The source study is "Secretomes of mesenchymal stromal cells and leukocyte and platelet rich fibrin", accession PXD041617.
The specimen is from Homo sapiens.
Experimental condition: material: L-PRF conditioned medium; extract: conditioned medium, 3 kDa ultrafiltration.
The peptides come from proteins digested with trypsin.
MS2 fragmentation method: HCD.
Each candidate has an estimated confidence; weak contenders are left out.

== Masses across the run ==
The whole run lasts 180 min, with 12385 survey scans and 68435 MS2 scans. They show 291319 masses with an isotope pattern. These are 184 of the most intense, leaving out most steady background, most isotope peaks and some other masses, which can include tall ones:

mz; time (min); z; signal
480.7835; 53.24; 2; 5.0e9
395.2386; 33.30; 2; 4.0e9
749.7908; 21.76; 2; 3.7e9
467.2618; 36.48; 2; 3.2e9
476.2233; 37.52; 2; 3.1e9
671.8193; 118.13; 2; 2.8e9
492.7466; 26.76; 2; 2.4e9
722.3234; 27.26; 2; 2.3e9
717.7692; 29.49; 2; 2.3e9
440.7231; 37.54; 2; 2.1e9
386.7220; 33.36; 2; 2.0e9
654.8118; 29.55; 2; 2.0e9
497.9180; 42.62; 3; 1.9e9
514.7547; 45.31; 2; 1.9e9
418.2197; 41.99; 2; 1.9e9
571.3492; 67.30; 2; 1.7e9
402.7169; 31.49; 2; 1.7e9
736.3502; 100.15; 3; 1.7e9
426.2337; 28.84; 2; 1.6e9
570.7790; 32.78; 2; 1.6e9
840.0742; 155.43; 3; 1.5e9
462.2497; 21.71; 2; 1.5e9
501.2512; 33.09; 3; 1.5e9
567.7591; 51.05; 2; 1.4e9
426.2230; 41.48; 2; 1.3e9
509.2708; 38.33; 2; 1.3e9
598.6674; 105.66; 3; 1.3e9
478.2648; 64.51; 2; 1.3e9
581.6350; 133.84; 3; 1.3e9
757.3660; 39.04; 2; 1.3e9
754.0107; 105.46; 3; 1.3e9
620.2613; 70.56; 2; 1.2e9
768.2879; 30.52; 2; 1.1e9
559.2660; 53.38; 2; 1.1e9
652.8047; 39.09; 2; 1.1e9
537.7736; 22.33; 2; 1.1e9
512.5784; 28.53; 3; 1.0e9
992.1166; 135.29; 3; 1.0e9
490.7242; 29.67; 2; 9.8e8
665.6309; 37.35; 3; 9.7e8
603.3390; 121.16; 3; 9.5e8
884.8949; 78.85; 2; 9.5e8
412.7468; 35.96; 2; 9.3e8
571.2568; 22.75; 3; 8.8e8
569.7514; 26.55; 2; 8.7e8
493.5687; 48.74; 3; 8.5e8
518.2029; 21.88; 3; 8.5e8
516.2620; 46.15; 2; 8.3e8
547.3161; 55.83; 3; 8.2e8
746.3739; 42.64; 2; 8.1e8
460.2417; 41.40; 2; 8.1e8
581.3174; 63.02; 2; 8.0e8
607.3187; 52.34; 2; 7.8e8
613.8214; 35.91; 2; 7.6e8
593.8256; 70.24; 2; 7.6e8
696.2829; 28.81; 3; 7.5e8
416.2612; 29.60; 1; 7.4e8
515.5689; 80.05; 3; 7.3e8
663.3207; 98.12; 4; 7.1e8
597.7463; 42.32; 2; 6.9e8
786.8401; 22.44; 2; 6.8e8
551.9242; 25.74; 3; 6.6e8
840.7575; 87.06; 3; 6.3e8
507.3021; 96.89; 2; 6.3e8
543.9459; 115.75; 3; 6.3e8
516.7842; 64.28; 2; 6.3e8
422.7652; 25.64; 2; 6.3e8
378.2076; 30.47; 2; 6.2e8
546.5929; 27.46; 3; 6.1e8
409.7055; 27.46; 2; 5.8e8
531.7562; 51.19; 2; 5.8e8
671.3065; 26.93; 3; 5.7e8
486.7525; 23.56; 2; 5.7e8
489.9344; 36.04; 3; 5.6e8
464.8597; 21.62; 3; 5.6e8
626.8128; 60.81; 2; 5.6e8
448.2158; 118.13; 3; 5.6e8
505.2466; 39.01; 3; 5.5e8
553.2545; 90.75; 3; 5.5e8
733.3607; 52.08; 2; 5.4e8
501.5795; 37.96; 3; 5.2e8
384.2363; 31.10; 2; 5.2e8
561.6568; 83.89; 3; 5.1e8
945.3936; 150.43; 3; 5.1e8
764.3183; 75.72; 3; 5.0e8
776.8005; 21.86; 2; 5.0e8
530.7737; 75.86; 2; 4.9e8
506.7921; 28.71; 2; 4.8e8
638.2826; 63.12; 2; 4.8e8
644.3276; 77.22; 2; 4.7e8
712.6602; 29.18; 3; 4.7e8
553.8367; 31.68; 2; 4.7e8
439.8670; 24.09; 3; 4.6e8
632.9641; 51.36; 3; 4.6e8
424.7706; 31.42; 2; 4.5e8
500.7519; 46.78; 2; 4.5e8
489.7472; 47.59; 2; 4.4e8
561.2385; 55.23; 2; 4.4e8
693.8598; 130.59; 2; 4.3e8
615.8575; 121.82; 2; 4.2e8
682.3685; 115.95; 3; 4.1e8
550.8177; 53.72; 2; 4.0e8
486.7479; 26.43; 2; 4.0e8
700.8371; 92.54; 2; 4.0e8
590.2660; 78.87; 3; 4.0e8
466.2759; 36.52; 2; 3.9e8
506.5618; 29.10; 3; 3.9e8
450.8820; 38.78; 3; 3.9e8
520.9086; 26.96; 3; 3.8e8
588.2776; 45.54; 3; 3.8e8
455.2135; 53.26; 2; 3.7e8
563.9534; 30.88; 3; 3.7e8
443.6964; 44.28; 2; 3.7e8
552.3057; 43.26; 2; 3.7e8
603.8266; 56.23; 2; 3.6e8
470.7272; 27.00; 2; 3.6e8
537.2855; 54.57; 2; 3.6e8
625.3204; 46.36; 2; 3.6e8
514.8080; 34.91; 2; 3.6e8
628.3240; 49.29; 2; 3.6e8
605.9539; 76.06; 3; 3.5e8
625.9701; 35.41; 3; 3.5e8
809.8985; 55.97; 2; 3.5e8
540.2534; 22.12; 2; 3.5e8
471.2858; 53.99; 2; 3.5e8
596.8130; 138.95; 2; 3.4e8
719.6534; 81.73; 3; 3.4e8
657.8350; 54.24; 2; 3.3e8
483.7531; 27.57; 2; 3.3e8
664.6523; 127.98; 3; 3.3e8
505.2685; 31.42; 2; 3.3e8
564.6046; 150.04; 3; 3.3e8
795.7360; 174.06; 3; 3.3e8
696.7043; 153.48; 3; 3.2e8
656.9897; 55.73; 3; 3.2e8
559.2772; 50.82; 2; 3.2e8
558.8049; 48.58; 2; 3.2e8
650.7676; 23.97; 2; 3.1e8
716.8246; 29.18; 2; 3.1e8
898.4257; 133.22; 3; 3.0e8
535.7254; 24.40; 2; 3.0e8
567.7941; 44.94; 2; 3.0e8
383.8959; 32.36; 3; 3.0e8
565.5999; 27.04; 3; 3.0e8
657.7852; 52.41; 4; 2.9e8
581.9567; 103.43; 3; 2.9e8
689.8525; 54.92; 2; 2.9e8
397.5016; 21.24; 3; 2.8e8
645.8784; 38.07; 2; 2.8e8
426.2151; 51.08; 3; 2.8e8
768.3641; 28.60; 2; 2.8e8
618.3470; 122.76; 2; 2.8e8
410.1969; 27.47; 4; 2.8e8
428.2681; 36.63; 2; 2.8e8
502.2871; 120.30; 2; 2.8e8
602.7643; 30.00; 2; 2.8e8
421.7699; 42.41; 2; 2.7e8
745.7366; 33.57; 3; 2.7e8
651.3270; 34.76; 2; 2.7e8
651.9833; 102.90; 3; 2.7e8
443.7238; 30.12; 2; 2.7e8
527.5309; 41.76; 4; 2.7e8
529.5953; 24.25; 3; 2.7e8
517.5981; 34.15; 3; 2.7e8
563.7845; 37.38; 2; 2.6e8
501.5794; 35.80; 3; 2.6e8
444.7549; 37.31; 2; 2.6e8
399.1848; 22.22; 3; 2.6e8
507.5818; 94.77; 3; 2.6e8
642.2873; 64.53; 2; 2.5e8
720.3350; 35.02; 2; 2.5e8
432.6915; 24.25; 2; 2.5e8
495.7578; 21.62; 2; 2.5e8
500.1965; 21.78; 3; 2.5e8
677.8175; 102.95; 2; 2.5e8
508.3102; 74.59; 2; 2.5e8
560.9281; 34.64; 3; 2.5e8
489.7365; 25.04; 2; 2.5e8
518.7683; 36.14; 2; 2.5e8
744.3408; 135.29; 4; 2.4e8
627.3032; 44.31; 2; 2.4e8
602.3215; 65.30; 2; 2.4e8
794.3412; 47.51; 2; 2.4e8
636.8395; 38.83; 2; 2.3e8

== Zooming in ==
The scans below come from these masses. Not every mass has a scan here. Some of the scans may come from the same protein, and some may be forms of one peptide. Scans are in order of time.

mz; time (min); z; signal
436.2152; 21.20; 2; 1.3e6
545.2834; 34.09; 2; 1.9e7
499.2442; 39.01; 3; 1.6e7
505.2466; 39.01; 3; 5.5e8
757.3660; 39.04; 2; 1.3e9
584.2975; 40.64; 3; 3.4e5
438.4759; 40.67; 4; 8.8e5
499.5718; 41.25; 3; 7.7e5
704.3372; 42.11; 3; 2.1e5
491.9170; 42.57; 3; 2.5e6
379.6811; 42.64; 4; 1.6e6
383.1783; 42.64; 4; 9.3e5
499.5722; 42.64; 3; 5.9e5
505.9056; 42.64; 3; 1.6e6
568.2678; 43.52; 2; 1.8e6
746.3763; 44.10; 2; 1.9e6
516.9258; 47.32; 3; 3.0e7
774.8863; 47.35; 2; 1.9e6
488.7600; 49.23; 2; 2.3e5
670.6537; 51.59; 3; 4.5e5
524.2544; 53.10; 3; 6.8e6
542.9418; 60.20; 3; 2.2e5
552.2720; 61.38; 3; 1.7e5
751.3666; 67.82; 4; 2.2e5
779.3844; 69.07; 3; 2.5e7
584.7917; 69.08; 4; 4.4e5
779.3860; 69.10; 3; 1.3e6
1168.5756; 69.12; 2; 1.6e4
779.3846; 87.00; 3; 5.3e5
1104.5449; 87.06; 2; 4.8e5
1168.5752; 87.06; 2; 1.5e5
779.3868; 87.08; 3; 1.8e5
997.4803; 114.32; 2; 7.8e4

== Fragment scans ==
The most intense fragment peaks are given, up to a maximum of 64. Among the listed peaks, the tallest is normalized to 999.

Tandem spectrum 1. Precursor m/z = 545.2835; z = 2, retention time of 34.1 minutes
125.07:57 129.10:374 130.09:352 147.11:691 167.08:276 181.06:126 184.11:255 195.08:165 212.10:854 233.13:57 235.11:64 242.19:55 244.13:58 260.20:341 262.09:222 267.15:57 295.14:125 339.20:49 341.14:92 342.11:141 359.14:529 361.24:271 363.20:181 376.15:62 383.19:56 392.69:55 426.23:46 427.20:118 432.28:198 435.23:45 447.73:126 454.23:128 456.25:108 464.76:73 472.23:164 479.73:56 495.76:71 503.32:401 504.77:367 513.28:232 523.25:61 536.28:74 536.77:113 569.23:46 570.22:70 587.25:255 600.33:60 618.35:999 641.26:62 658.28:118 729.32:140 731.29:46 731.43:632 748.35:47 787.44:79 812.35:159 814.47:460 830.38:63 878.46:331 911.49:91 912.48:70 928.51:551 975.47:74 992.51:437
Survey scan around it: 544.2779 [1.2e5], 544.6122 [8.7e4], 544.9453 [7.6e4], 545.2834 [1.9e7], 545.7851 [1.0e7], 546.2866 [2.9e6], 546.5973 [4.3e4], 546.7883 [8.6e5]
Fragment matches:
  147.11 y1
  260.20 y2
  361.24 y3
  432.28 y4
  503.32 y5
  618.35 y6
  731.43 y7
  878.46 y8
  992.51 y9
  212.10 b2
  359.14 b3
  587.25 b5
  658.28 b6
  729.32 b7
  830.38 b8
  129.10 y1-H2O
  130.09 y1-NH3
  242.19 y2-H2O
  600.33 y6-H2O
  814.47 y8-CH4SO
  928.51 y9-CH4SO
  975.47 y9-NH3
  195.08 b2-NH3
  295.14 b3-CH4SO
  342.11 b3-NH3
  523.25 b5-CH4SO
  569.23 b5-H2O
  641.26 b6-NH3
  812.35 b8-H2O
  184.11 a2
  513.28 p-CH4SO 2+
  536.28 p-H2O 2+
  536.77 p-NH3 2+
  244.13 int. AAT
  262.09 int. NM[+15.9949]
  376.15 int. M[+15.9949]ID
Suggested sequence: PNM[+15.9949]IDAATLK
Confidence: confident
Source protein: Fibrinogen gamma chain (FGG, P02679)

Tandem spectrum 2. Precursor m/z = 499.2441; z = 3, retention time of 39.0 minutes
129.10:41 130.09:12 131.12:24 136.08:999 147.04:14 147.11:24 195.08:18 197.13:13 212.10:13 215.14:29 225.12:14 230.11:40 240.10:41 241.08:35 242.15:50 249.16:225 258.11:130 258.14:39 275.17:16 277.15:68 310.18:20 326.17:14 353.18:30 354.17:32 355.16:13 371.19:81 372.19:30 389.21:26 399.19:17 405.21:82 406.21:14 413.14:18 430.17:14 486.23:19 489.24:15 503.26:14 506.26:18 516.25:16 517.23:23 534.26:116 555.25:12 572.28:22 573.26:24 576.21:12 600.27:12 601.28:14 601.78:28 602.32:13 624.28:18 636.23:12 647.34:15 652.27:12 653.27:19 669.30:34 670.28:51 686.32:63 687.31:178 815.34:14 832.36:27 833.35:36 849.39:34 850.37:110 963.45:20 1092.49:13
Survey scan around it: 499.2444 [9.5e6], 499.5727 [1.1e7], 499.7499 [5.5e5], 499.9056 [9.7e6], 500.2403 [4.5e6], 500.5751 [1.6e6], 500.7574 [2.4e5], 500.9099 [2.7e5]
Fragment matches:
  147.11 y1
  275.17 y2
  389.21 y3
  503.26 y4
  572.28 y5
  686.32 y6
  849.39 y7
  277.15 b2
  405.21 b3
  534.26 b4
  647.34 b5
  129.10 y1-H2O
  130.09 y1-NH3
  258.14 y2-NH3
  372.19 y3-NH3
  486.23 y4-NH3
  555.25 y5-NH3
  669.30 y6-NH3
  832.36 y7-NH3
  601.28 y10-H2O 2+
  601.78 y10-NH3 2+
  516.25 b4-H2O
  249.16 a2
  506.26 a4
  230.11 int. QE-CO
  240.10 int. QE-H2O
  242.15 int. LQ
  258.11 int. QE
  353.18 int. LQE-H2O
  371.19 int. LQE
  136.08 imm(Y)
Suggested sequence: YLQEIYNS[-18.0106]NNQK
Confidence: probable
Source protein: Fibrinogen gamma chain (FGG, P02679)

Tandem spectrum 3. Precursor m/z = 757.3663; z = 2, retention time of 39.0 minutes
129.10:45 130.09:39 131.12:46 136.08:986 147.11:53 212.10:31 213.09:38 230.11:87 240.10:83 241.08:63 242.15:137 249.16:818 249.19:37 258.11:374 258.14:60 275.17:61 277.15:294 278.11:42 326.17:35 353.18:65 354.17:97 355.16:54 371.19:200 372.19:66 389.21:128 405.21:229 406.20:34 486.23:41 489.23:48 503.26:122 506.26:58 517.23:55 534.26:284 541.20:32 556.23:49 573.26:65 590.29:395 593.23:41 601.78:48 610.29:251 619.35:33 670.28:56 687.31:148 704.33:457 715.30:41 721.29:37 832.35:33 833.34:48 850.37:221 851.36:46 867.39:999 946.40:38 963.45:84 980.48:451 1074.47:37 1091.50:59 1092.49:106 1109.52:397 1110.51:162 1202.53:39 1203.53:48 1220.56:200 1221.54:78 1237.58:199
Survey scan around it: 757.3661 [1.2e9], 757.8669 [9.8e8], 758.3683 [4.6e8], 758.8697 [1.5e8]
Relative to scan 2, the neutral mass is about 18.01 Da heavier. The peaks in common include scan 2's b2, b3, b4, y1, y2, y3 and y4. Shifted by that mass: that scan's y5 to 590.29, y6 to 704.33, y7 to 867.39.
Fragment matches:
  147.11 y1
  275.17 y2
  389.21 y3
  503.26 y4
  590.29 y5
  704.33 y6
  867.39 y7
  980.48 y8
  1109.52 y9
  1237.58 y10
  277.15 b2
  405.21 b3
  534.26 b4
  129.10 y1-H2O
  130.09 y1-NH3
  258.14 y2-NH3
  372.19 y3-NH3
  486.23 y4-NH3
  573.26 y5-NH3
  687.31 y6-NH3
  850.37 y7-NH3
  963.45 y8-NH3
  1091.50 y9-H2O
  1092.49 y9-NH3
  1220.56 y10-NH3
  610.29 y10-H2O 2+
  517.23 b4-NH3
  1221.54 b10-H2O
  249.16 a2
  506.26 a4
  230.11 int. QE-CO
  240.10 int. QE-H2O
  242.15 int. LQ
  258.11 int. QE
  278.11 int. YN
  353.18 int. LQE-H2O
  371.19 int. LQE
  136.08 imm(Y)
Suggested sequence: YLQEIYNSNNQK
Confidence: confident
Source protein: Fibrinogen gamma chain (FGG, P02679)

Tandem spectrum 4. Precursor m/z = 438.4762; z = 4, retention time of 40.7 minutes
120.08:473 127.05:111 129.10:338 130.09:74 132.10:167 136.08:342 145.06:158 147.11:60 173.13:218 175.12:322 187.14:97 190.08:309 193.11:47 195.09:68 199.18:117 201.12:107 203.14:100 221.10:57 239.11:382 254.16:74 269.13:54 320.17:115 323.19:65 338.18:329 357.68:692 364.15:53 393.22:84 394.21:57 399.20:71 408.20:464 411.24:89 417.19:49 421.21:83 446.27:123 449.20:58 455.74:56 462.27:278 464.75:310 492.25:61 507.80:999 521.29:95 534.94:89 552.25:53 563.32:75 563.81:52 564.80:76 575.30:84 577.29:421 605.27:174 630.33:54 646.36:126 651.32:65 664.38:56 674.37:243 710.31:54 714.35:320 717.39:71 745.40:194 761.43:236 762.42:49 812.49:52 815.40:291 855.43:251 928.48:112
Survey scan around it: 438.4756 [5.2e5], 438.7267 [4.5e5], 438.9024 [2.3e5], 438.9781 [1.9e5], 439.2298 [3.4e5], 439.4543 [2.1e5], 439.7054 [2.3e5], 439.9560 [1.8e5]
Fragment matches:
  175.12 y1
  462.27 y4
  577.29 y5
  714.35 y6
  357.68 y6 2+
  815.40 y7
  408.20 y7 2+
  928.48 y8
  464.75 y8 2+
  521.29 y9 2+
  564.80 y10 2+
  552.25 b4
  710.31 b6
  399.20 y7-H2O 2+
  455.74 y8-H2O 2+
  605.27 b5-H2O
  364.15 int. YEA
  492.25 int. KYEA
  136.08 imm(Y)
Suggested sequence: MKYEASILTHDSSIR
Confidence: confident
Source protein: Fibrinogen gamma chain (FGG, P02679)

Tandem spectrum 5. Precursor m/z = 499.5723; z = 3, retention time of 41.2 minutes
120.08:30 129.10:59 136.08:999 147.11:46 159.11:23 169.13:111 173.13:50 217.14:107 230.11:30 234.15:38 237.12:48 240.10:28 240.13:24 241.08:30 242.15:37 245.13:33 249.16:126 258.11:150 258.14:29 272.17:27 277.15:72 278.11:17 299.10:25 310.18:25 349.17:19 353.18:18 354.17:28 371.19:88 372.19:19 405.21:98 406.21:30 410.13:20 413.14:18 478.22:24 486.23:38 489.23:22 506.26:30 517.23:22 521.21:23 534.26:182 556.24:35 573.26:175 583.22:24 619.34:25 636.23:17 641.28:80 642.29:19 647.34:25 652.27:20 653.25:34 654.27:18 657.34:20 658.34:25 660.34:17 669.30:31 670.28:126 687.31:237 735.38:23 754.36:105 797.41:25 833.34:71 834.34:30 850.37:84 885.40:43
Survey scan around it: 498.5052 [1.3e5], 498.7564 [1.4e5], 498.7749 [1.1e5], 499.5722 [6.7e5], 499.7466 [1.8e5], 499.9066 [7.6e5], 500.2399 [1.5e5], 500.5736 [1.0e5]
Relative to scan 3, this peptide measures about 17.02 Da lighter. Shared peaks include scan 3's b2, b3, b4 and y1. Shifted by that mass: scan 3's y2 to 258.14, y3 to 372.19, y4 to 486.23, y5 to 573.26, y6 to 687.31.
Fragment matches:
  147.11 y1
  258.14 y2
  372.19 y3
  486.23 y4
  573.26 y5
  687.31 y6
  850.37 y7
  277.15 b2
  405.21 b3
  534.26 b4
  647.34 b5
  129.10 y1-H2O
  240.13 y2-H2O
  556.24 y5-NH3
  669.30 y6-H2O
  670.28 y6-NH3
  833.34 y7-NH3
  517.23 b4-NH3
  249.16 a2
  506.26 a4
  619.34 a5
  230.11 int. QE-CO
  240.10 int. QE-H2O
  242.15 int. LQ
  258.11 int. QE
  278.11 int. YN
  353.18 int. LQE-H2O
  371.19 int. LQE
  136.08 imm(Y)
Suggested sequence: YLQEIYNSNNQ[-17.0265]K
Confidence: possible
Runners-up: YLQEIYNSNN[-17.0265]QK (unlikely); YLQEIYNSN[-17.0265]NQK (unlikely)
Same sequence; the site is what is uncertain.
Source protein: Fibrinogen gamma chain (FGG, P02679), if the peptide is right

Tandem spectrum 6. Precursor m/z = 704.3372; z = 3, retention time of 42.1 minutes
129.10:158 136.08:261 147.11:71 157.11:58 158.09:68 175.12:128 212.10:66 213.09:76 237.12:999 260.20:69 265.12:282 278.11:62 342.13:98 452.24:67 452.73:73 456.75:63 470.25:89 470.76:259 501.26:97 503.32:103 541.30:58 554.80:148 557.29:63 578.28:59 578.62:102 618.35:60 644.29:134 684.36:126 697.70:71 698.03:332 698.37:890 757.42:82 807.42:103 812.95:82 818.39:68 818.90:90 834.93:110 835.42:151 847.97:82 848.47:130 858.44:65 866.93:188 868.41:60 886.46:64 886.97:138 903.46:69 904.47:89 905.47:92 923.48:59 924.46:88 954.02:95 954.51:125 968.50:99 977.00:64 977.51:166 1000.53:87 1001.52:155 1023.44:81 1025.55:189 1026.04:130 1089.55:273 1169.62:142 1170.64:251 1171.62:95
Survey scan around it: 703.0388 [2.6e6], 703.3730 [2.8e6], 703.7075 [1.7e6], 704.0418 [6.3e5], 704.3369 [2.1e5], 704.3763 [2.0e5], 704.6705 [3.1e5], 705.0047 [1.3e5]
Against scan 1, the neutral mass is about 1021.44 Da heavier. Shared peaks include scan 1's y1, y2, y5 and y6.
Fragment matches:
  147.11 y1
  260.20 y2
  503.32 y5
  618.35 y6
  1089.55 y10
  818.39 y15 2+
  866.93 y16 2+
  578.28 y16 3+
  265.12 b2
  129.10 y1-H2O
  1025.55 y10-CH4SO
  237.12 a2
  342.13 int. PDE
  644.29 int. PDESSK
  136.08 imm(Y)
  578.62 y16 3+ iso1
  818.90 y15 2+ iso1
Suggested sequence: TYNPDESSKPNM[+15.9949]IDAATLK
Confidence: probable
Source protein: Fibrinogen gamma chain (FGG, P02679)

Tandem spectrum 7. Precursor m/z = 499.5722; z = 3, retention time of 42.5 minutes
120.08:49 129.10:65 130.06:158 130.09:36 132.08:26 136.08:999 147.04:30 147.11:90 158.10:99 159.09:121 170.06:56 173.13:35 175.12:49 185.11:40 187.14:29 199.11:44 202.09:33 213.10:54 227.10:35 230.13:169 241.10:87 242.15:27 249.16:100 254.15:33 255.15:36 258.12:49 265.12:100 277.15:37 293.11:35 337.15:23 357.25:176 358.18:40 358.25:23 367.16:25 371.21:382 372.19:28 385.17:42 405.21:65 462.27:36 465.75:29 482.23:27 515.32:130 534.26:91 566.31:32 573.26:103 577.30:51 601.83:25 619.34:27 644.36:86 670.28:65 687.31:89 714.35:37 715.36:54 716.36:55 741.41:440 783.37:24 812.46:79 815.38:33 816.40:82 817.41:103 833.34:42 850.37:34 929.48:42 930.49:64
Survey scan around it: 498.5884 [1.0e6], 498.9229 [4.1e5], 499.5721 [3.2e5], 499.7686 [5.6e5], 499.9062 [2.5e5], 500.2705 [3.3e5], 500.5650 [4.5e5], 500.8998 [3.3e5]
Fragment matches:
  147.11 y1
  372.19 y3
  573.26 y5
  687.31 y6
  850.37 y7
  482.23 y8 2+
  277.15 b2
  405.21 b3
  534.26 b4
  129.10 y1-H2O
  130.09 y1-NH3
  670.28 y6-NH3
  833.34 y7-NH3
  249.16 a2
  136.08 imm(Y)
Suggested sequence: YLQEIYNSNN[-17.0265]QK
Confidence: unlikely
Runners-up: YLQEIYNSN[-17.0265]NQK (unlikely); YLQEIYNSNNQ[-17.0265]K (unlikely)
Same sequence; the site is what is uncertain.
Source protein: Fibrinogen gamma chain (FGG, P02679), if the peptide is right

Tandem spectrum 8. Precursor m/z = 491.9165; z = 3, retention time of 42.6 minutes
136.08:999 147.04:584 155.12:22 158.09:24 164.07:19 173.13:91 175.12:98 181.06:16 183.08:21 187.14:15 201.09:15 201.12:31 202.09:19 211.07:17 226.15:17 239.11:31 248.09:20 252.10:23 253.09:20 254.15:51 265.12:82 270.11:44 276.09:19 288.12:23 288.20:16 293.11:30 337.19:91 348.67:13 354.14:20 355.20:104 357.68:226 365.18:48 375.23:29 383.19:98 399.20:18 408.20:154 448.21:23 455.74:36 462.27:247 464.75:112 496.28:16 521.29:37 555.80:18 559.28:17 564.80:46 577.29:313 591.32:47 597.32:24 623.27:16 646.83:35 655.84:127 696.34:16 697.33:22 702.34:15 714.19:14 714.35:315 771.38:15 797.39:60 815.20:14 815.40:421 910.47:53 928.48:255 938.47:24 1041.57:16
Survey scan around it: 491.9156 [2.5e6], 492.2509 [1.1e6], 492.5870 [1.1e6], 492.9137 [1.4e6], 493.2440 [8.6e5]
Relative to scan 4, the neutral mass is about 277.15 Da lighter. Recurring here: that scan's y5, y6, y6 2+, y7, y7 2+, y8, y8 2+ and y9 2+.
Fragment matches:
  175.12 y1
  288.20 y2
  375.23 y3
  462.27 y4
  577.29 y5
  714.35 y6
  357.68 y6 2+
  815.40 y7
  408.20 y7 2+
  928.48 y8
  464.75 y8 2+
  1041.57 y9
  521.29 y9 2+
  555.80 y10 2+
  591.32 y11 2+
  655.84 y12 2+
  293.11 b2
  158.09 y1-NH3
  559.28 y5-H2O
  696.34 y6-H2O
  697.33 y6-NH3
  348.67 y6-H2O 2+
  797.39 y7-H2O
  399.20 y7-H2O 2+
  910.47 y8-H2O
  455.74 y8-H2O 2+
  646.83 y12-H2O 2+
  265.12 a2
  173.13 int. SI-CO
  183.08 int. EA-H2O
  201.09 int. EA
  201.12 int. SI
  239.11 int. TH
  252.10 int. EAS[-18.0106]-H2O
  253.09 int. HD
  254.15 int. AS[-18.0106]I
  270.11 int. EAS[-18.0106]
  354.14 int. THD
  383.19 int. EAS[-18.0106]I
  136.08 imm(Y)
Suggested sequence: YEAS[-18.0106]ILTHDSSIR
Confidence: probable
Source protein: Fibrinogen gamma chain (FGG, P02679)

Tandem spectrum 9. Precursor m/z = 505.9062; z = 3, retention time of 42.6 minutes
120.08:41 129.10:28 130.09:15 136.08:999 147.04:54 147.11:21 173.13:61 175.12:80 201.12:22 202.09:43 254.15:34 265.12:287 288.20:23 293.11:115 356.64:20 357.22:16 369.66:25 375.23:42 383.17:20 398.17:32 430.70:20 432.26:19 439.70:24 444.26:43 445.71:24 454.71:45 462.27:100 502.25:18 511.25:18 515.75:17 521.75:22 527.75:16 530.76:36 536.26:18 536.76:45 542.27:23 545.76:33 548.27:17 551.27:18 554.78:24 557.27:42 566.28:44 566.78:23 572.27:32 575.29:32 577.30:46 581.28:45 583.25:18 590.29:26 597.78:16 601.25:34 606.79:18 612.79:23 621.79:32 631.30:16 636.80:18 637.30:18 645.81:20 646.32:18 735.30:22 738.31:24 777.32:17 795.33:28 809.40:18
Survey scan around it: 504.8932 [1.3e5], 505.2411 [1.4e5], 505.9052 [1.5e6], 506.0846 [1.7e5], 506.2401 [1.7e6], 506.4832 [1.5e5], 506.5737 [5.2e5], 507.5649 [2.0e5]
Relative to scan 8, this peptide measures about 41.97 Da heavier. Shared peaks include that scan's b2, y1, y2, y3 and y4.
Fragment matches:
  175.12 y1
  288.20 y2
  375.23 y3
  462.27 y4
  601.25 y5
  738.31 y6
  369.66 y6 2+
  293.11 b2
  357.22 y3-H2O
  444.26 y4-H2O
  583.25 y5-H2O
  265.12 a2
  173.13 int. SI-CO
  201.12 int. SI
  136.08 imm(Y)
Suggested sequence: YEASILTHDSSIR with an aluminium ion in place of three protons (+23.958 Da) (unlocalised)
Confidence: probable
Source protein: Fibrinogen gamma chain (FGG, P02679)

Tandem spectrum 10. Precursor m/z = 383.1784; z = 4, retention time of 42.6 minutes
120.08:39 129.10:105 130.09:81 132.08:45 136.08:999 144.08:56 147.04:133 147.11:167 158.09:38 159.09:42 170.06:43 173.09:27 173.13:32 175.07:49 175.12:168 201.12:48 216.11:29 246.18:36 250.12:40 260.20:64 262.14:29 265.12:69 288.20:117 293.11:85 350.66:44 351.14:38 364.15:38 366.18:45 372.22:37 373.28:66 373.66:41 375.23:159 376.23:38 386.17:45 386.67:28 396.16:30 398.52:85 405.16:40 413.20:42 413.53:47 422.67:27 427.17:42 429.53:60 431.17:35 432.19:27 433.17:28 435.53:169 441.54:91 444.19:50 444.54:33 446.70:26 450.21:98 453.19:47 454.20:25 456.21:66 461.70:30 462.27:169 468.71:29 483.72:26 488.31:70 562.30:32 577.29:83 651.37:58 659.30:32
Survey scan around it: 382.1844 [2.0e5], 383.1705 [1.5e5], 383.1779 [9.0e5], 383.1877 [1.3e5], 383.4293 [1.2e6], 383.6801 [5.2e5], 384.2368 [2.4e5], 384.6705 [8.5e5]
Against scan 9, this peptide measures about 13.99 Da heavier. The peaks in common include that scan's b2, y1, y2, y3 and y4.
Fragment matches:
  175.12 y1
  288.20 y2
  375.23 y3
  462.27 y4
  427.17 y7 2+
  483.72 y8 2+
  413.20 y11 3+
  456.21 y12 3+
  293.11 b2
  364.15 b3
  158.09 y1-NH3
  433.17 b4-H2O
  265.12 a2
  173.13 int. SI-CO
  175.07 int. SS
  201.12 int. SI
  136.08 imm(Y)
  413.53 y11 3+ iso1
Suggested sequence: YEASILTHDSSIR plus a calcium ion in place of two protons (+37.947 Da), site not determined
Confidence: probable
Source protein: Fibrinogen gamma chain (FGG, P02679)

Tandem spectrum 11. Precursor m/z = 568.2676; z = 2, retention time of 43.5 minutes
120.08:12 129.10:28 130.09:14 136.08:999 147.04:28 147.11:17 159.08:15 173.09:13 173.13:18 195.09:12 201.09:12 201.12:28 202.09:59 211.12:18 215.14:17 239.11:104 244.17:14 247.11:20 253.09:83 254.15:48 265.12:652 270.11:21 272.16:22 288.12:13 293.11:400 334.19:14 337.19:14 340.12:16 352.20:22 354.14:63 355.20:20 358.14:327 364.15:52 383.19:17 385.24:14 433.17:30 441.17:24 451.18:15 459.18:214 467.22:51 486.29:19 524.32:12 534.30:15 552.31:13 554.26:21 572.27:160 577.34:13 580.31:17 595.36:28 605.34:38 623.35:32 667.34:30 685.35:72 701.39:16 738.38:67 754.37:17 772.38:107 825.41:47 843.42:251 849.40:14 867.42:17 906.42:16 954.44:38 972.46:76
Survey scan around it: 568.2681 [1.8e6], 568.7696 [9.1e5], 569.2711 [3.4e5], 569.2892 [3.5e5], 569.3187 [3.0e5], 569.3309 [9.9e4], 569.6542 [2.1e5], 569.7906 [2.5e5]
Fragment matches:
  358.14 y3
  459.18 y4
  572.27 y5
  685.35 y6
  772.38 y7
  843.42 y8
  972.46 y9
  293.11 b2
  364.15 b3
  340.12 y3-H2O
  441.17 y4-H2O
  554.26 y5-H2O
  667.34 y6-H2O
  754.37 y7-H2O
  825.41 y8-H2O
  954.44 y9-H2O
  433.17 b4-H2O
  265.12 a2
  159.08 int. AS
  173.09 int. EA-CO
  173.13 int. SI-CO
  201.09 int. EA
  201.12 int. SI
  211.12 int. TH-CO
  215.14 int. LT
  239.11 int. TH
  253.09 int. HD
  254.15 int. ASI-H2O
  270.11 int. EAS-H2O
  272.16 int. ASI
  288.12 int. EAS
  334.19 int. LTH-H2O
  352.20 int. LTH
  354.14 int. THD
  467.22 int. LTHD
  136.08 imm(Y)
Suggested sequence: YEASILTHDS
Confidence: confident
Source protein: Fibrinogen gamma chain (FGG, P02679)

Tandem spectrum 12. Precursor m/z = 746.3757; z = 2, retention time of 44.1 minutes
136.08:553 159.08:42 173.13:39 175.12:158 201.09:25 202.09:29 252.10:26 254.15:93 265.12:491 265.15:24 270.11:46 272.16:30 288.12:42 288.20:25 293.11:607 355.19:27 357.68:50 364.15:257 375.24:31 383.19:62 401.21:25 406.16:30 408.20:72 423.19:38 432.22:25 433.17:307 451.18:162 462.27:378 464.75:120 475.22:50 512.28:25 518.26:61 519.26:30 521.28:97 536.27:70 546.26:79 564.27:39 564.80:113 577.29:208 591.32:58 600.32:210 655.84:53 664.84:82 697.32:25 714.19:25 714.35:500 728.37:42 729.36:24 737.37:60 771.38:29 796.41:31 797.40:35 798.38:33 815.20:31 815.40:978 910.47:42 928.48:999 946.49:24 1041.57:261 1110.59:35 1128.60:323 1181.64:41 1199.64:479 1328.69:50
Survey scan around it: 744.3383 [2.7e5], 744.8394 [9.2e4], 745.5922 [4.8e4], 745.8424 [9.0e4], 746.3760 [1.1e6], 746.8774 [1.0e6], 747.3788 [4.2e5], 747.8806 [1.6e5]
Against scan 8, this peptide measures about 18.01 Da heavier. Shared peaks include scan 8's y6, y6 2+, y7, y7 2+, y8, y8 2+, y9 and y9 2+. Shifted by that mass, divided by the ion's charge: that scan's y10 2+ to 564.80, y11 2+ to 600.32, y12 2+ to 664.84.
Fragment matches:
  175.12 y1
  288.20 y2
  375.24 y3
  462.27 y4
  577.29 y5
  714.35 y6
  357.68 y6 2+
  815.40 y7
  408.20 y7 2+
  928.48 y8
  464.75 y8 2+
  1041.57 y9
  521.28 y9 2+
  1128.60 y10
  564.80 y10 2+
  1199.64 y11
  600.32 y11 2+
  664.84 y12 2+
  293.11 b2
  364.15 b3
  451.18 b4
  564.27 b5
  697.32 y6-NH3
  910.47 y8-H2O
  512.28 y9-H2O 2+
  1110.59 y10-H2O
  1181.64 y11-H2O
  591.32 y11-H2O 2+
  655.84 y12-H2O 2+
  433.17 b4-H2O
  546.26 b5-H2O
  265.12 a2
  423.19 a4
  536.27 a5
  737.37 p-H2O 2+
  159.08 int. AS
  201.09 int. EA
  254.15 int. ASI-H2O
  270.11 int. EAS-H2O
  272.16 int. ASI
  288.12 int. EAS
  401.21 int. EASI
  136.08 imm(Y)
Suggested sequence: YEASILTHDSSIR
Confidence: confident
Source protein: Fibrinogen gamma chain (FGG, P02679)

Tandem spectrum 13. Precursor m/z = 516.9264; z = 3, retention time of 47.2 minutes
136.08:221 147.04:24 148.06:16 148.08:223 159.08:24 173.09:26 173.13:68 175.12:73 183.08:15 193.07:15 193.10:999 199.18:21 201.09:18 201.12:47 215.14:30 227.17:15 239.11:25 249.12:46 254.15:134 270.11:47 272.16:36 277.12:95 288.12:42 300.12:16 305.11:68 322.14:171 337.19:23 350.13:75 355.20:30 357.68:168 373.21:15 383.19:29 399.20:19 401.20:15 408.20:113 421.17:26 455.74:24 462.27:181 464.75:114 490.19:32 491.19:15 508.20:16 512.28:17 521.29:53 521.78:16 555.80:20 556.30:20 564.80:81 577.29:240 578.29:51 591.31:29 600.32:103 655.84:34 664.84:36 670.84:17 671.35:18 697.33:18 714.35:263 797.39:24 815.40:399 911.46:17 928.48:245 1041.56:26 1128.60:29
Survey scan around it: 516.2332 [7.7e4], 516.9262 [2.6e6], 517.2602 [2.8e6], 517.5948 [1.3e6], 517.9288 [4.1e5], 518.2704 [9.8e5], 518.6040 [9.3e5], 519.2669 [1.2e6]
Relative to scan 12, the neutral mass is about 57.02 Da heavier. Shared peaks include that scan's y8, y8 2+, y9, y9 2+, y10, y10 2+, y11 2+ and y12 2+. Shifted by that mass: that scan's b2 to 350.13, b3 to 421.17, b4 to 508.20.
Fragment matches:
  175.12 y1
  462.27 y4
  577.29 y5
  714.35 y6
  357.68 y6 2+
  815.40 y7
  408.20 y7 2+
  928.48 y8
  464.75 y8 2+
  1041.56 y9
  521.29 y9 2+
  1128.60 y10
  564.80 y10 2+
  600.32 y11 2+
  664.84 y12 2+
  350.13 b2
  421.17 b3
  508.20 b4
  697.33 y6-NH3
  797.39 y7-H2O
  399.20 y7-H2O 2+
  911.46 y8-NH3
  455.74 y8-H2O 2+
  512.28 y9-H2O 2+
  555.80 y10-H2O 2+
  591.31 y11-H2O 2+
  655.84 y12-H2O 2+
  490.19 b4-H2O
  193.10 a1
  322.14 a2
  159.08 int. AS
  173.09 int. EA-CO
  173.13 int. SI-CO
  183.08 int. EA-H2O
  199.18 int. IL-CO
  201.09 int. EA
  201.12 int. SI
  215.14 int. LT
  227.17 int. IL
  239.11 int. TH
  254.15 int. ASI-H2O
  270.11 int. EAS-H2O
  272.16 int. ASI
  288.12 int. EAS
  401.20 int. EASI
  136.08 imm(Y)
  556.30 y10-H2O 2+ iso1
Suggested sequence: [+57.0215]-YEASILTHDSSIR
Confidence: probable
Source protein: Fibrinogen gamma chain (FGG, P02679)

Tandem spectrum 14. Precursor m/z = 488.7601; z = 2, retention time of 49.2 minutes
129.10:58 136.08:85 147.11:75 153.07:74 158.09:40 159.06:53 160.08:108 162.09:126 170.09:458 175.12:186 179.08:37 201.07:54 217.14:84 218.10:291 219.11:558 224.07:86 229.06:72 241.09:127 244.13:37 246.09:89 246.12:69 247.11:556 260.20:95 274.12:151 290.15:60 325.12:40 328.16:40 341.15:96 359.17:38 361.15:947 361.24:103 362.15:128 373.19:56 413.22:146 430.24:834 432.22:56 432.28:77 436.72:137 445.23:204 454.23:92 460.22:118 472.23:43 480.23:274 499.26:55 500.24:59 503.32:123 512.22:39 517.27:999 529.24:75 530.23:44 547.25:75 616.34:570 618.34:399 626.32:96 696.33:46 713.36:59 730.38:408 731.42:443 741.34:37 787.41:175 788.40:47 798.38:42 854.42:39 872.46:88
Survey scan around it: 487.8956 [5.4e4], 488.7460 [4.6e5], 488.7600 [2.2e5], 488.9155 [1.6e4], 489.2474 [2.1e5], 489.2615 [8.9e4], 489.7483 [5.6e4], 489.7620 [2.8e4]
Compared with scan 1, this peptide measures about 113.05 Da lighter. The peaks in common include scan 1's y1, y2, y3, y4, y5 and y6. Moved by the same mass: that scan's b3 to 246.09 (b2 here).
Fragment matches:
  147.11 y1
  260.20 y2
  361.24 y3
  432.28 y4
  503.32 y5
  618.34 y6
  246.09 b2
  129.10 y1-H2O
  229.06 b2-NH3
  218.10 a2
Suggested sequence: NMIDAATLK
Confidence: confident
Source protein: Fibrinogen gamma chain (FGG, P02679)

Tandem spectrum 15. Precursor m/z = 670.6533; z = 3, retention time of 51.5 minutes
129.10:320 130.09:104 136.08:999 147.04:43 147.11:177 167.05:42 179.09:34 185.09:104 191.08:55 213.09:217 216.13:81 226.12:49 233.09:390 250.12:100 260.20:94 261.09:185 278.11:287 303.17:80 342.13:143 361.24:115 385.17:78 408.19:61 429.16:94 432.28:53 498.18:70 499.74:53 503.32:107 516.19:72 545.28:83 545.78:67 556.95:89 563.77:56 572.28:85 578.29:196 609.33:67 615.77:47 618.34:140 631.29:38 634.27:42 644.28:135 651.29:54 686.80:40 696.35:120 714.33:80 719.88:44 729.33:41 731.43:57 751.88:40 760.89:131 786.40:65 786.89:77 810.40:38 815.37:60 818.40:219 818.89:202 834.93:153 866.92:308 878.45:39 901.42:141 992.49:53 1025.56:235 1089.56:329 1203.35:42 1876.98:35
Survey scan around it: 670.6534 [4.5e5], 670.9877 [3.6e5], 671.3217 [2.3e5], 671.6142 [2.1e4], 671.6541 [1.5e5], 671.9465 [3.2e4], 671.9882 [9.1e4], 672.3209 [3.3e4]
Relative to scan 6, this peptide measures about 101.05 Da lighter. Recurring here: scan 6's y1, y2, y5, y6, y10, y15 2+, y16 2+ and y16 3+.
Fragment matches:
  147.11 y1
  260.20 y2
  361.24 y3
  432.28 y4
  503.32 y5
  618.34 y6
  731.43 y7
  992.49 y9
  1089.56 y10
  545.28 y10 2+
  609.33 y11 2+
  696.35 y13 2+
  760.89 y14 2+
  818.40 y15 2+
  866.92 y16 2+
  578.29 y16 3+
  278.11 b2
  129.10 y1-H2O
  130.09 y1-NH3
  1025.56 y10-CH4SO
  751.88 y14-H2O 2+
  834.93 y16-CH4SO 2+
  261.09 b2-NH3
  250.12 a2
  185.09 int. PD-CO
  213.09 int. PD
  216.13 int. SK
  303.17 int. SSK
  342.13 int. PDE
  429.16 int. PDES
  516.19 int. PDESS
  644.28 int. PDESSK
  136.08 imm(Y)
Suggested sequence: YNPDESSKPNM[+15.9949]IDAATLK
Confidence: confident
Source protein: Fibrinogen gamma chain (FGG, P02679)

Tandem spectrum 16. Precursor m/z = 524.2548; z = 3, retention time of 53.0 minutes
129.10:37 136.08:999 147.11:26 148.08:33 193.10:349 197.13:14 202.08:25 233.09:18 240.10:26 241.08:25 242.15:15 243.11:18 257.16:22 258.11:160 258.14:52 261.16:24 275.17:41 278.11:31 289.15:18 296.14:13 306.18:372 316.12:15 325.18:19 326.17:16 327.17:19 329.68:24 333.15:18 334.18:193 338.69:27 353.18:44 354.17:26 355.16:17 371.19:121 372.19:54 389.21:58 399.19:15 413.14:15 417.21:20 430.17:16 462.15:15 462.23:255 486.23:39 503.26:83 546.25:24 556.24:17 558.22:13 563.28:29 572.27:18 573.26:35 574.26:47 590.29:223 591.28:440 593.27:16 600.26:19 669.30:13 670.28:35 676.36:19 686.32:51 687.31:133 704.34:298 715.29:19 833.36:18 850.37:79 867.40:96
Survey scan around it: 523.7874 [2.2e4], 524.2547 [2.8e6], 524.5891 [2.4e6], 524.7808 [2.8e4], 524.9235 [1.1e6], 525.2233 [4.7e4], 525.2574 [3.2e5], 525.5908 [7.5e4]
Against scan 3, this peptide measures about 57.02 Da heavier. The peaks in common include that scan's y1, y2, y3, y4, y5, y6 and y7. Shifted by that mass: that scan's b2 to 334.18, b3 to 462.23, b4 to 591.28.
Fragment matches:
  147.11 y1
  275.17 y2
  389.21 y3
  503.26 y4
  590.29 y5
  704.34 y6
  867.40 y7
  334.18 b2
  462.23 b3
  591.28 b4
  129.10 y1-H2O
  257.16 y2-H2O
  258.14 y2-NH3
  372.19 y3-NH3
  486.23 y4-NH3
  572.27 y5-H2O
  686.32 y6-H2O
  687.31 y6-NH3
  850.37 y7-NH3
  546.25 y9-H2O 2+
  573.26 b4-H2O
  574.26 b4-NH3
  193.10 a1
  306.18 a2
  563.28 a4
  202.08 int. NS
  240.10 int. QE-H2O
  242.15 int. LQ
  243.11 int. NQ
  258.11 int. QE
  278.11 int. YN
  316.12 int. NSN
  353.18 int. LQE-H2O
  371.19 int. LQE
  430.17 int. NSNN
  136.08 imm(Y)
Suggested sequence: [+57.0215]-YLQEIYNSNNQK
Confidence: likely
Source protein: Fibrinogen gamma chain (FGG, P02679), if the peptide is right

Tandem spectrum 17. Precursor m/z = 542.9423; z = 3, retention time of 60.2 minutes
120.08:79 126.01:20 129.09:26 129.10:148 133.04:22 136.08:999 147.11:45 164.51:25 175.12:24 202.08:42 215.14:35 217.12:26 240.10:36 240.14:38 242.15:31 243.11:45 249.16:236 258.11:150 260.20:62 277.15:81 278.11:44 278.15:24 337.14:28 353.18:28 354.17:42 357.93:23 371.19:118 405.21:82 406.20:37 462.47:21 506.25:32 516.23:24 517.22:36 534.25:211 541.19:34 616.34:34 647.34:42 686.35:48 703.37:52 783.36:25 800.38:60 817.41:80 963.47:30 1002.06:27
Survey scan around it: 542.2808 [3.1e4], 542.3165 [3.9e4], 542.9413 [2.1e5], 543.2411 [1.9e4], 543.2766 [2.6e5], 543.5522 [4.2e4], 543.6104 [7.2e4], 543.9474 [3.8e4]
Relative to scan 3, the neutral mass is about 113.09 Da heavier. The peaks in common include scan 3's b2, b3 and b4. Shifted by that mass: that scan's y1 to 260.20 (y2 here), y4 to 616.34 (y5 here), y5 to 703.37 (y6 here), y6 to 817.41 (y7 here).
Fragment matches:
  260.20 y2
  616.34 y5
  703.37 y6
  817.41 y7
  277.15 b2
  405.21 b3
  534.25 b4
  647.34 b5
  686.35 y6-NH3
  800.38 y7-NH3
  517.22 b4-NH3
  249.16 a2
  202.08 int. NS
  240.10 int. QE-H2O
  242.15 int. LQ
  243.11 int. NQ
  258.11 int. QE
  278.11 int. YN
  353.18 int. LQE-H2O
  371.19 int. LQE
  136.08 imm(Y)
Suggested sequence: YLQEIYNSNNQKI
Confidence: confident
Source protein: Fibrinogen gamma chain (FGG, P02679)

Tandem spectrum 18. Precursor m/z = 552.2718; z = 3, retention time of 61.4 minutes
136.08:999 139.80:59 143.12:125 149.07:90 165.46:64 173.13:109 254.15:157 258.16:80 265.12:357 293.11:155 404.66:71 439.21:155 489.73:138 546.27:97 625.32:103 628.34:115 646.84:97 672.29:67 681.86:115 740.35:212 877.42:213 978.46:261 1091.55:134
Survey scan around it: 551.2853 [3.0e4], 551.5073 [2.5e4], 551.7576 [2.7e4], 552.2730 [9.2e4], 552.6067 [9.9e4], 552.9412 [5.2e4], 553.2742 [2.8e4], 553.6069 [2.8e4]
Relative to scan 12, the neutral mass is about 163.06 Da heavier. Shared peaks include that scan's b2. Moved by the same mass, divided by the ion's charge: that scan's y4 to 625.32 (y5 here), y5 to 740.35 (y6 here), y6 to 877.42 (y7 here), y6 2+ to 439.21 (y7 2+ here), y7 to 978.46 (y8 here).
Fragment matches:
  625.32 y5
  740.35 y6
  877.42 y7
  439.21 y7 2+
  978.46 y8
  489.73 y8 2+
  1091.55 y9
  546.27 y9 2+
  681.86 y12 2+
  293.11 b2
  265.12 a2
  136.08 imm(Y)
Suggested sequence: YEASILTHDSSIRY
Confidence: probable
Source protein: Fibrinogen gamma chain (FGG, P02679)

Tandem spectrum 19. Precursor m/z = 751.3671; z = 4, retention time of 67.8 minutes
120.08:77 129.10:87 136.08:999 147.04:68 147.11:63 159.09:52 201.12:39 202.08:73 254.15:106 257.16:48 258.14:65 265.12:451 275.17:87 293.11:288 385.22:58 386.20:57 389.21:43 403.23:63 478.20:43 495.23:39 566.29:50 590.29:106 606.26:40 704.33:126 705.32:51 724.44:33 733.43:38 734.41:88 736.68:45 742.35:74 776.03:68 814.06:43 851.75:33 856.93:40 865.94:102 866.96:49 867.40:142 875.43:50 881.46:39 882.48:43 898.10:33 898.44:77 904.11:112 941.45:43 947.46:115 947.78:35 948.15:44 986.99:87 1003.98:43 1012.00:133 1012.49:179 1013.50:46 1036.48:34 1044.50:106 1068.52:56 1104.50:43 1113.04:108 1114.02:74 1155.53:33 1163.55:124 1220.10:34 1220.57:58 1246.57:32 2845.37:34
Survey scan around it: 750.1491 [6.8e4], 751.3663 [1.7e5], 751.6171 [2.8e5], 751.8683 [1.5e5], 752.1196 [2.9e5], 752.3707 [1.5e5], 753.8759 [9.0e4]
Fragment matches: no ion series assigned
Suggested sequence: none found

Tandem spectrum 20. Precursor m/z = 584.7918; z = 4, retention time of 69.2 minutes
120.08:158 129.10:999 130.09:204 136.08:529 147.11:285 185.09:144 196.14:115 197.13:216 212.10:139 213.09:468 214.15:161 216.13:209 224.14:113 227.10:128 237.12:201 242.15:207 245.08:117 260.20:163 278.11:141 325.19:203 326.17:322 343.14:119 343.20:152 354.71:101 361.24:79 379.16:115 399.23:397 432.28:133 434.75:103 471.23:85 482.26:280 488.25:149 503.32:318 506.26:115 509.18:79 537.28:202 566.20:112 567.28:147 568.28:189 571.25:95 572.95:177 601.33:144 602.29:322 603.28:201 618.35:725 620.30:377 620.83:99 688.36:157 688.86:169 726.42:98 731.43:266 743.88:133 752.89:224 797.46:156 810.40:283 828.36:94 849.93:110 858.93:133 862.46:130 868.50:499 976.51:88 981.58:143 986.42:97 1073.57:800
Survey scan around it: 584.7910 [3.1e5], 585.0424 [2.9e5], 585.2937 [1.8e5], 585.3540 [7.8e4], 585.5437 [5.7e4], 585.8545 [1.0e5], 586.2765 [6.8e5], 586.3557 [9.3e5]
Compared with scan 14, this peptide measures about 1359.63 Da heavier. The peaks in common include that scan's y1, y2, y3, y4, y5 and y6.
Fragment matches:
  147.11 y1
  260.20 y2
  361.24 y3
  432.28 y4
  503.32 y5
  618.35 y6
  731.43 y7
  862.46 y8
  976.51 y9
  1073.57 y10
  537.28 y10 2+
  601.33 y11 2+
  688.36 y13 2+
  752.89 y14 2+
  810.40 y15 2+
  858.93 y16 2+
  572.95 y16 3+
  242.15 b2
  343.20 b3
  506.26 b4
  620.30 b5
  129.10 y1-H2O
  130.09 y1-NH3
  743.88 y14-H2O 2+
  849.93 y16-H2O 2+
  224.14 b2-H2O
  325.19 b3-H2O
  326.17 b3-NH3
  488.25 b4-H2O
  602.29 b5-H2O
  603.28 b5-NH3
  214.15 a2
  185.09 int. PD-CO
  212.10 int. NP
  213.09 int. PD
  216.13 int. SK
  245.08 int. DE
  278.11 int. YN
  343.14 int. PNM
  379.16 int. TYN
  571.25 int. PNMID
  136.08 imm(Y)
  688.86 y13 2+ iso1
Suggested sequence: QLTYNPDESSKPNMIDAATLK
Confidence: confident
Source protein: Fibrinogen gamma chain (FGG, P02679)

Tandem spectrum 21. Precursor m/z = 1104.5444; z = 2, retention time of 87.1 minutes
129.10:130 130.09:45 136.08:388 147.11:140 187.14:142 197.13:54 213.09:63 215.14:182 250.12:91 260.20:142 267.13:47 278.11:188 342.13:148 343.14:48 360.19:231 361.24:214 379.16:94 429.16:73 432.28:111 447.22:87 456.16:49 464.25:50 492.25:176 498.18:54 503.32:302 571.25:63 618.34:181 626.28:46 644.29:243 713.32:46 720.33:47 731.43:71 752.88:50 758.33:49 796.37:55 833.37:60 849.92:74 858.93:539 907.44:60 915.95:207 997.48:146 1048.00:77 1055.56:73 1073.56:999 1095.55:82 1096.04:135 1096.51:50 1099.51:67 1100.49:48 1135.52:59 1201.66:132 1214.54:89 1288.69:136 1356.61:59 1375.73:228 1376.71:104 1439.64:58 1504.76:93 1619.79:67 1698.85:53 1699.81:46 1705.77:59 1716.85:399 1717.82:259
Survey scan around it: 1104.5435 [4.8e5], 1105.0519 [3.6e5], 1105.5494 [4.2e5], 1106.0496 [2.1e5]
Compared with scan 20, the neutral mass is about 128.06 Da lighter. Recurring here: that scan's y3, y4, y5, y6, y7, y10, y14 2+ and y16 2+. Moved by the same mass: that scan's b3 to 215.14 (b2 here), b5 to 492.25 (b4 here).
Fragment matches:
  147.11 y1
  260.20 y2
  361.24 y3
  432.28 y4
  503.32 y5
  618.34 y6
  731.43 y7
  1073.56 y10
  1201.66 y11
  1288.69 y12
  1375.73 y13
  1504.76 y14
  752.88 y14 2+
  1619.79 y15
  1716.85 y16
  858.93 y16 2+
  915.95 y17 2+
  997.48 y18 2+
  1048.00 y19 2+
  215.14 b2
  492.25 b4
  833.37 b7
  1135.52 b10
  1705.77 b15
  129.10 y1-H2O
  130.09 y1-NH3
  1055.56 y10-H2O
  1698.85 y16-H2O
  1699.81 y16-NH3
  849.92 y16-H2O 2+
  907.44 y17-NH3 2+
  197.13 b2-H2O
  360.19 b3-H2O
  187.14 a2
  464.25 a4
  1096.04 p-NH3 2+
  213.09 int. PD
  250.12 int. YN-CO
  278.11 int. YN
  342.13 int. PDE
  343.14 int. PNM
  379.16 int. TYN
  429.16 int. PDES
  571.25 int. PNMID
  644.29 int. PDESSK
  136.08 imm(Y)
Suggested sequence: LTYNPDESSKPNMIDAATLK
Confidence: confident
Source protein: Fibrinogen gamma chain (FGG, P02679)

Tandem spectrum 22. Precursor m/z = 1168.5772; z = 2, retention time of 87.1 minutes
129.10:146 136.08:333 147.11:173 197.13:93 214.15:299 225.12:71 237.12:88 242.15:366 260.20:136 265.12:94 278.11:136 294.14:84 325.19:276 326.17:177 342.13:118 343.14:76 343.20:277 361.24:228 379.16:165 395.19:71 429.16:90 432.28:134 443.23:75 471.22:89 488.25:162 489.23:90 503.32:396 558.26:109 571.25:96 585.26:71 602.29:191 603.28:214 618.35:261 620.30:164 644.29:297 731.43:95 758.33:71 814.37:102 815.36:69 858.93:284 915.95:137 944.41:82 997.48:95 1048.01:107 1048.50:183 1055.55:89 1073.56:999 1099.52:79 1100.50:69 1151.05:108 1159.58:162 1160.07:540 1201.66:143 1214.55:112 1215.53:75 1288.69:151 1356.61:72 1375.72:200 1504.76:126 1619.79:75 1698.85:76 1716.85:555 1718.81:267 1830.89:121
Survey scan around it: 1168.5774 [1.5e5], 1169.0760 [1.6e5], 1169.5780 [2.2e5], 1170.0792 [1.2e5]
The same neutral mass as scan 20, at another charge, but 18 min later. The peaks in common include scan 20's y2, y3, y4, y5, y6, y7, y10 and y16 2+.
Fragment matches:
  147.11 y1
  260.20 y2
  361.24 y3
  432.28 y4
  503.32 y5
  618.35 y6
  731.43 y7
  1073.56 y10
  1201.66 y11
  1288.69 y12
  1375.72 y13
  1504.76 y14
  1619.79 y15
  1716.85 y16
  858.93 y16 2+
  1830.89 y17
  915.95 y17 2+
  997.48 y18 2+
  1048.01 y19 2+
  242.15 b2
  343.20 b3
  620.30 b5
  1718.81 b15
  129.10 y1-H2O
  1055.55 y10-H2O
  1698.85 y16-H2O
  225.12 b2-NH3
  325.19 b3-H2O
  326.17 b3-NH3
  488.25 b4-H2O
  489.23 b4-NH3
  602.29 b5-H2O
  603.28 b5-NH3
  814.37 b7-H2O
  815.36 b7-NH3
  944.41 b8-NH3
  214.15 a2
  1159.58 p-H2O 2+
  1160.07 p-NH3 2+
  237.12 int. TY-CO
  265.12 int. TY
  278.11 int. YN
  342.13 int. PDE
  343.14 int. PNM
  379.16 int. TYN
  429.16 int. PDES
  571.25 int. PNMID
  644.29 int. PDESSK
  136.08 imm(Y)
Suggested sequence: QLTYNPDESSKPNMIDAATLK
Confidence: confident
Source protein: Fibrinogen gamma chain (FGG, P02679)

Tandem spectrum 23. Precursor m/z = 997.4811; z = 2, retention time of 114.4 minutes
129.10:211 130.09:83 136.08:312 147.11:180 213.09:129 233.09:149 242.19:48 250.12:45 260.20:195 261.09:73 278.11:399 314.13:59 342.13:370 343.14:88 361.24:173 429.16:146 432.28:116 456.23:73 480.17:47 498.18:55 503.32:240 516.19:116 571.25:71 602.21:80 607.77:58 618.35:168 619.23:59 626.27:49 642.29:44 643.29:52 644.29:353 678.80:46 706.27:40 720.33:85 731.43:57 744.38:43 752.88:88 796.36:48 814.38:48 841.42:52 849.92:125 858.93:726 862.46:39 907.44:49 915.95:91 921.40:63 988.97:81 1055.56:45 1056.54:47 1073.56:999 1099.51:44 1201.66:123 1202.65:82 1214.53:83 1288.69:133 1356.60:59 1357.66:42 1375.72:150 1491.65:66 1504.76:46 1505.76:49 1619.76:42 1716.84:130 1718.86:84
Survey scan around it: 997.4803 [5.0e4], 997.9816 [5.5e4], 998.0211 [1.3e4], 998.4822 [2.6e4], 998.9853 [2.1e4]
Compared with scan 15, this peptide measures about 15.99 Da lighter. The peaks in common include that scan's b2, y1, y2, y3, y4, y5, y6 and y7. Moved by the same mass, divided by the ion's charge: scan 15's y10 to 1073.56, y14 2+ to 752.88, y16 2+ to 858.93.
Fragment matches:
  147.11 y1
  260.20 y2
  361.24 y3
  432.28 y4
  503.32 y5
  618.35 y6
  731.43 y7
  862.46 y8
  1073.56 y10
  1201.66 y11
  1288.69 y12
  1375.72 y13
  1504.76 y14
  752.88 y14 2+
  1716.84 y16
  858.93 y16 2+
  915.95 y17 2+
  278.11 b2
  619.23 b5
  706.27 b6
  921.40 b8
  1491.65 b13
  129.10 y1-H2O
  130.09 y1-NH3
  242.19 y2-H2O
  1055.56 y10-H2O
  1056.54 y10-NH3
  744.38 y14-NH3 2+
  849.92 y16-H2O 2+
  907.44 y17-NH3 2+
  261.09 b2-NH3
  602.21 b5-NH3
  250.12 a2
  988.97 p-NH3 2+
  213.09 int. PD
  342.13 int. PDE
  429.16 int. PDES
  456.23 int. PNMI
  516.19 int. PDESS
  571.25 int. PNMID
  642.29 int. PNMIDA
  644.29 int. PDESSK
  136.08 imm(Y)
  1505.76 y14 iso1
Suggested sequence: YNPDESSKPNMIDAATLK
Confidence: confident
Source protein: Fibrinogen gamma chain (FGG, P02679)

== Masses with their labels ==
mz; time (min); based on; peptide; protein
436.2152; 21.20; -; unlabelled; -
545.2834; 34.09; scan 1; PNM[+15.9949]IDAATLK; FGG
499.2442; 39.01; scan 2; YLQEIYNS[-18.0106]NNQK; FGG
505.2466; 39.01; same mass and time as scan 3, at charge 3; YLQEIYNSNNQK; FGG
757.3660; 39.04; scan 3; YLQEIYNSNNQK; FGG
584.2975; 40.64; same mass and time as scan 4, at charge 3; MKYEASILTHDSSIR; FGG
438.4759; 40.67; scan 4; MKYEASILTHDSSIR; FGG
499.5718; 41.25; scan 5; YLQEIYNSNNQ[-17.0265]K (uncertain); FGG, if the peptide is right
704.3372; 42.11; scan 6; TYNPDESSKPNM[+15.9949]IDAATLK; FGG
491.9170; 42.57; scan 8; YEAS[-18.0106]ILTHDSSIR; FGG
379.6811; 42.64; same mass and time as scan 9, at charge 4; YEASILTHDSSIR, carrying an aluminium ion in place of three protons (+23.958 Da) at an undetermined site; FGG
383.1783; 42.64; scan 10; YEASILTHDSSIR, carrying a calcium ion in place of two protons (+37.947 Da) at an undetermined site; FGG
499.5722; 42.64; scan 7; YLQEIYNSNN[-17.0265]QK (only a guess); FGG, if the peptide is right
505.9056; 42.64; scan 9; YEASILTHDSSIR + an aluminium ion in place of three protons (+23.958 Da) (site open); FGG
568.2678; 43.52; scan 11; YEASILTHDS; FGG
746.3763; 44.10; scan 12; YEASILTHDSSIR; FGG
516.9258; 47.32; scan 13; [+57.0215]-YEASILTHDSSIR; FGG
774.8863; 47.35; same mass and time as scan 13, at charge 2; [+57.0215]-YEASILTHDSSIR; FGG
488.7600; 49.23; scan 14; NMIDAATLK; FGG
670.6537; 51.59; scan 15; YNPDESSKPNM[+15.9949]IDAATLK; FGG
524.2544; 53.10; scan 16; [+57.0215]-YLQEIYNSNNQK (uncertain); FGG, if the peptide is right
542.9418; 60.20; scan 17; YLQEIYNSNNQKI; FGG
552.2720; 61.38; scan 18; YEASILTHDSSIRY; FGG
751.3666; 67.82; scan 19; unlabelled; -
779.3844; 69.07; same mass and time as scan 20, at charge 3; QLTYNPDESSKPNMIDAATLK; FGG
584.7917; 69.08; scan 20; QLTYNPDESSKPNMIDAATLK; FGG
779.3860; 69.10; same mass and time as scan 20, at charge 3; QLTYNPDESSKPNMIDAATLK; FGG
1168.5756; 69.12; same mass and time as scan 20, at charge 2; QLTYNPDESSKPNMIDAATLK; FGG
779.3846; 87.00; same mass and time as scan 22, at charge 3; QLTYNPDESSKPNMIDAATLK; FGG
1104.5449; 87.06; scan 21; LTYNPDESSKPNMIDAATLK; FGG
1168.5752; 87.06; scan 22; QLTYNPDESSKPNMIDAATLK; FGG
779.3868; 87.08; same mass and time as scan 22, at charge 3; QLTYNPDESSKPNMIDAATLK; FGG
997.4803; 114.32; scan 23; YNPDESSKPNMIDAATLK; FGG

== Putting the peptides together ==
- Scans 1, 2, 3, 4, 6, 8, 9, 10, 11, 12, 13, 14, 15, 17, 18, 20, 21, 22 and 23: 12 peptides of Fibrinogen gamma chain (FGG, P02679). These scans cover residues 91-111 and 120-147 of its 453 residues. Scans 5, 7 and 16 may belong here too.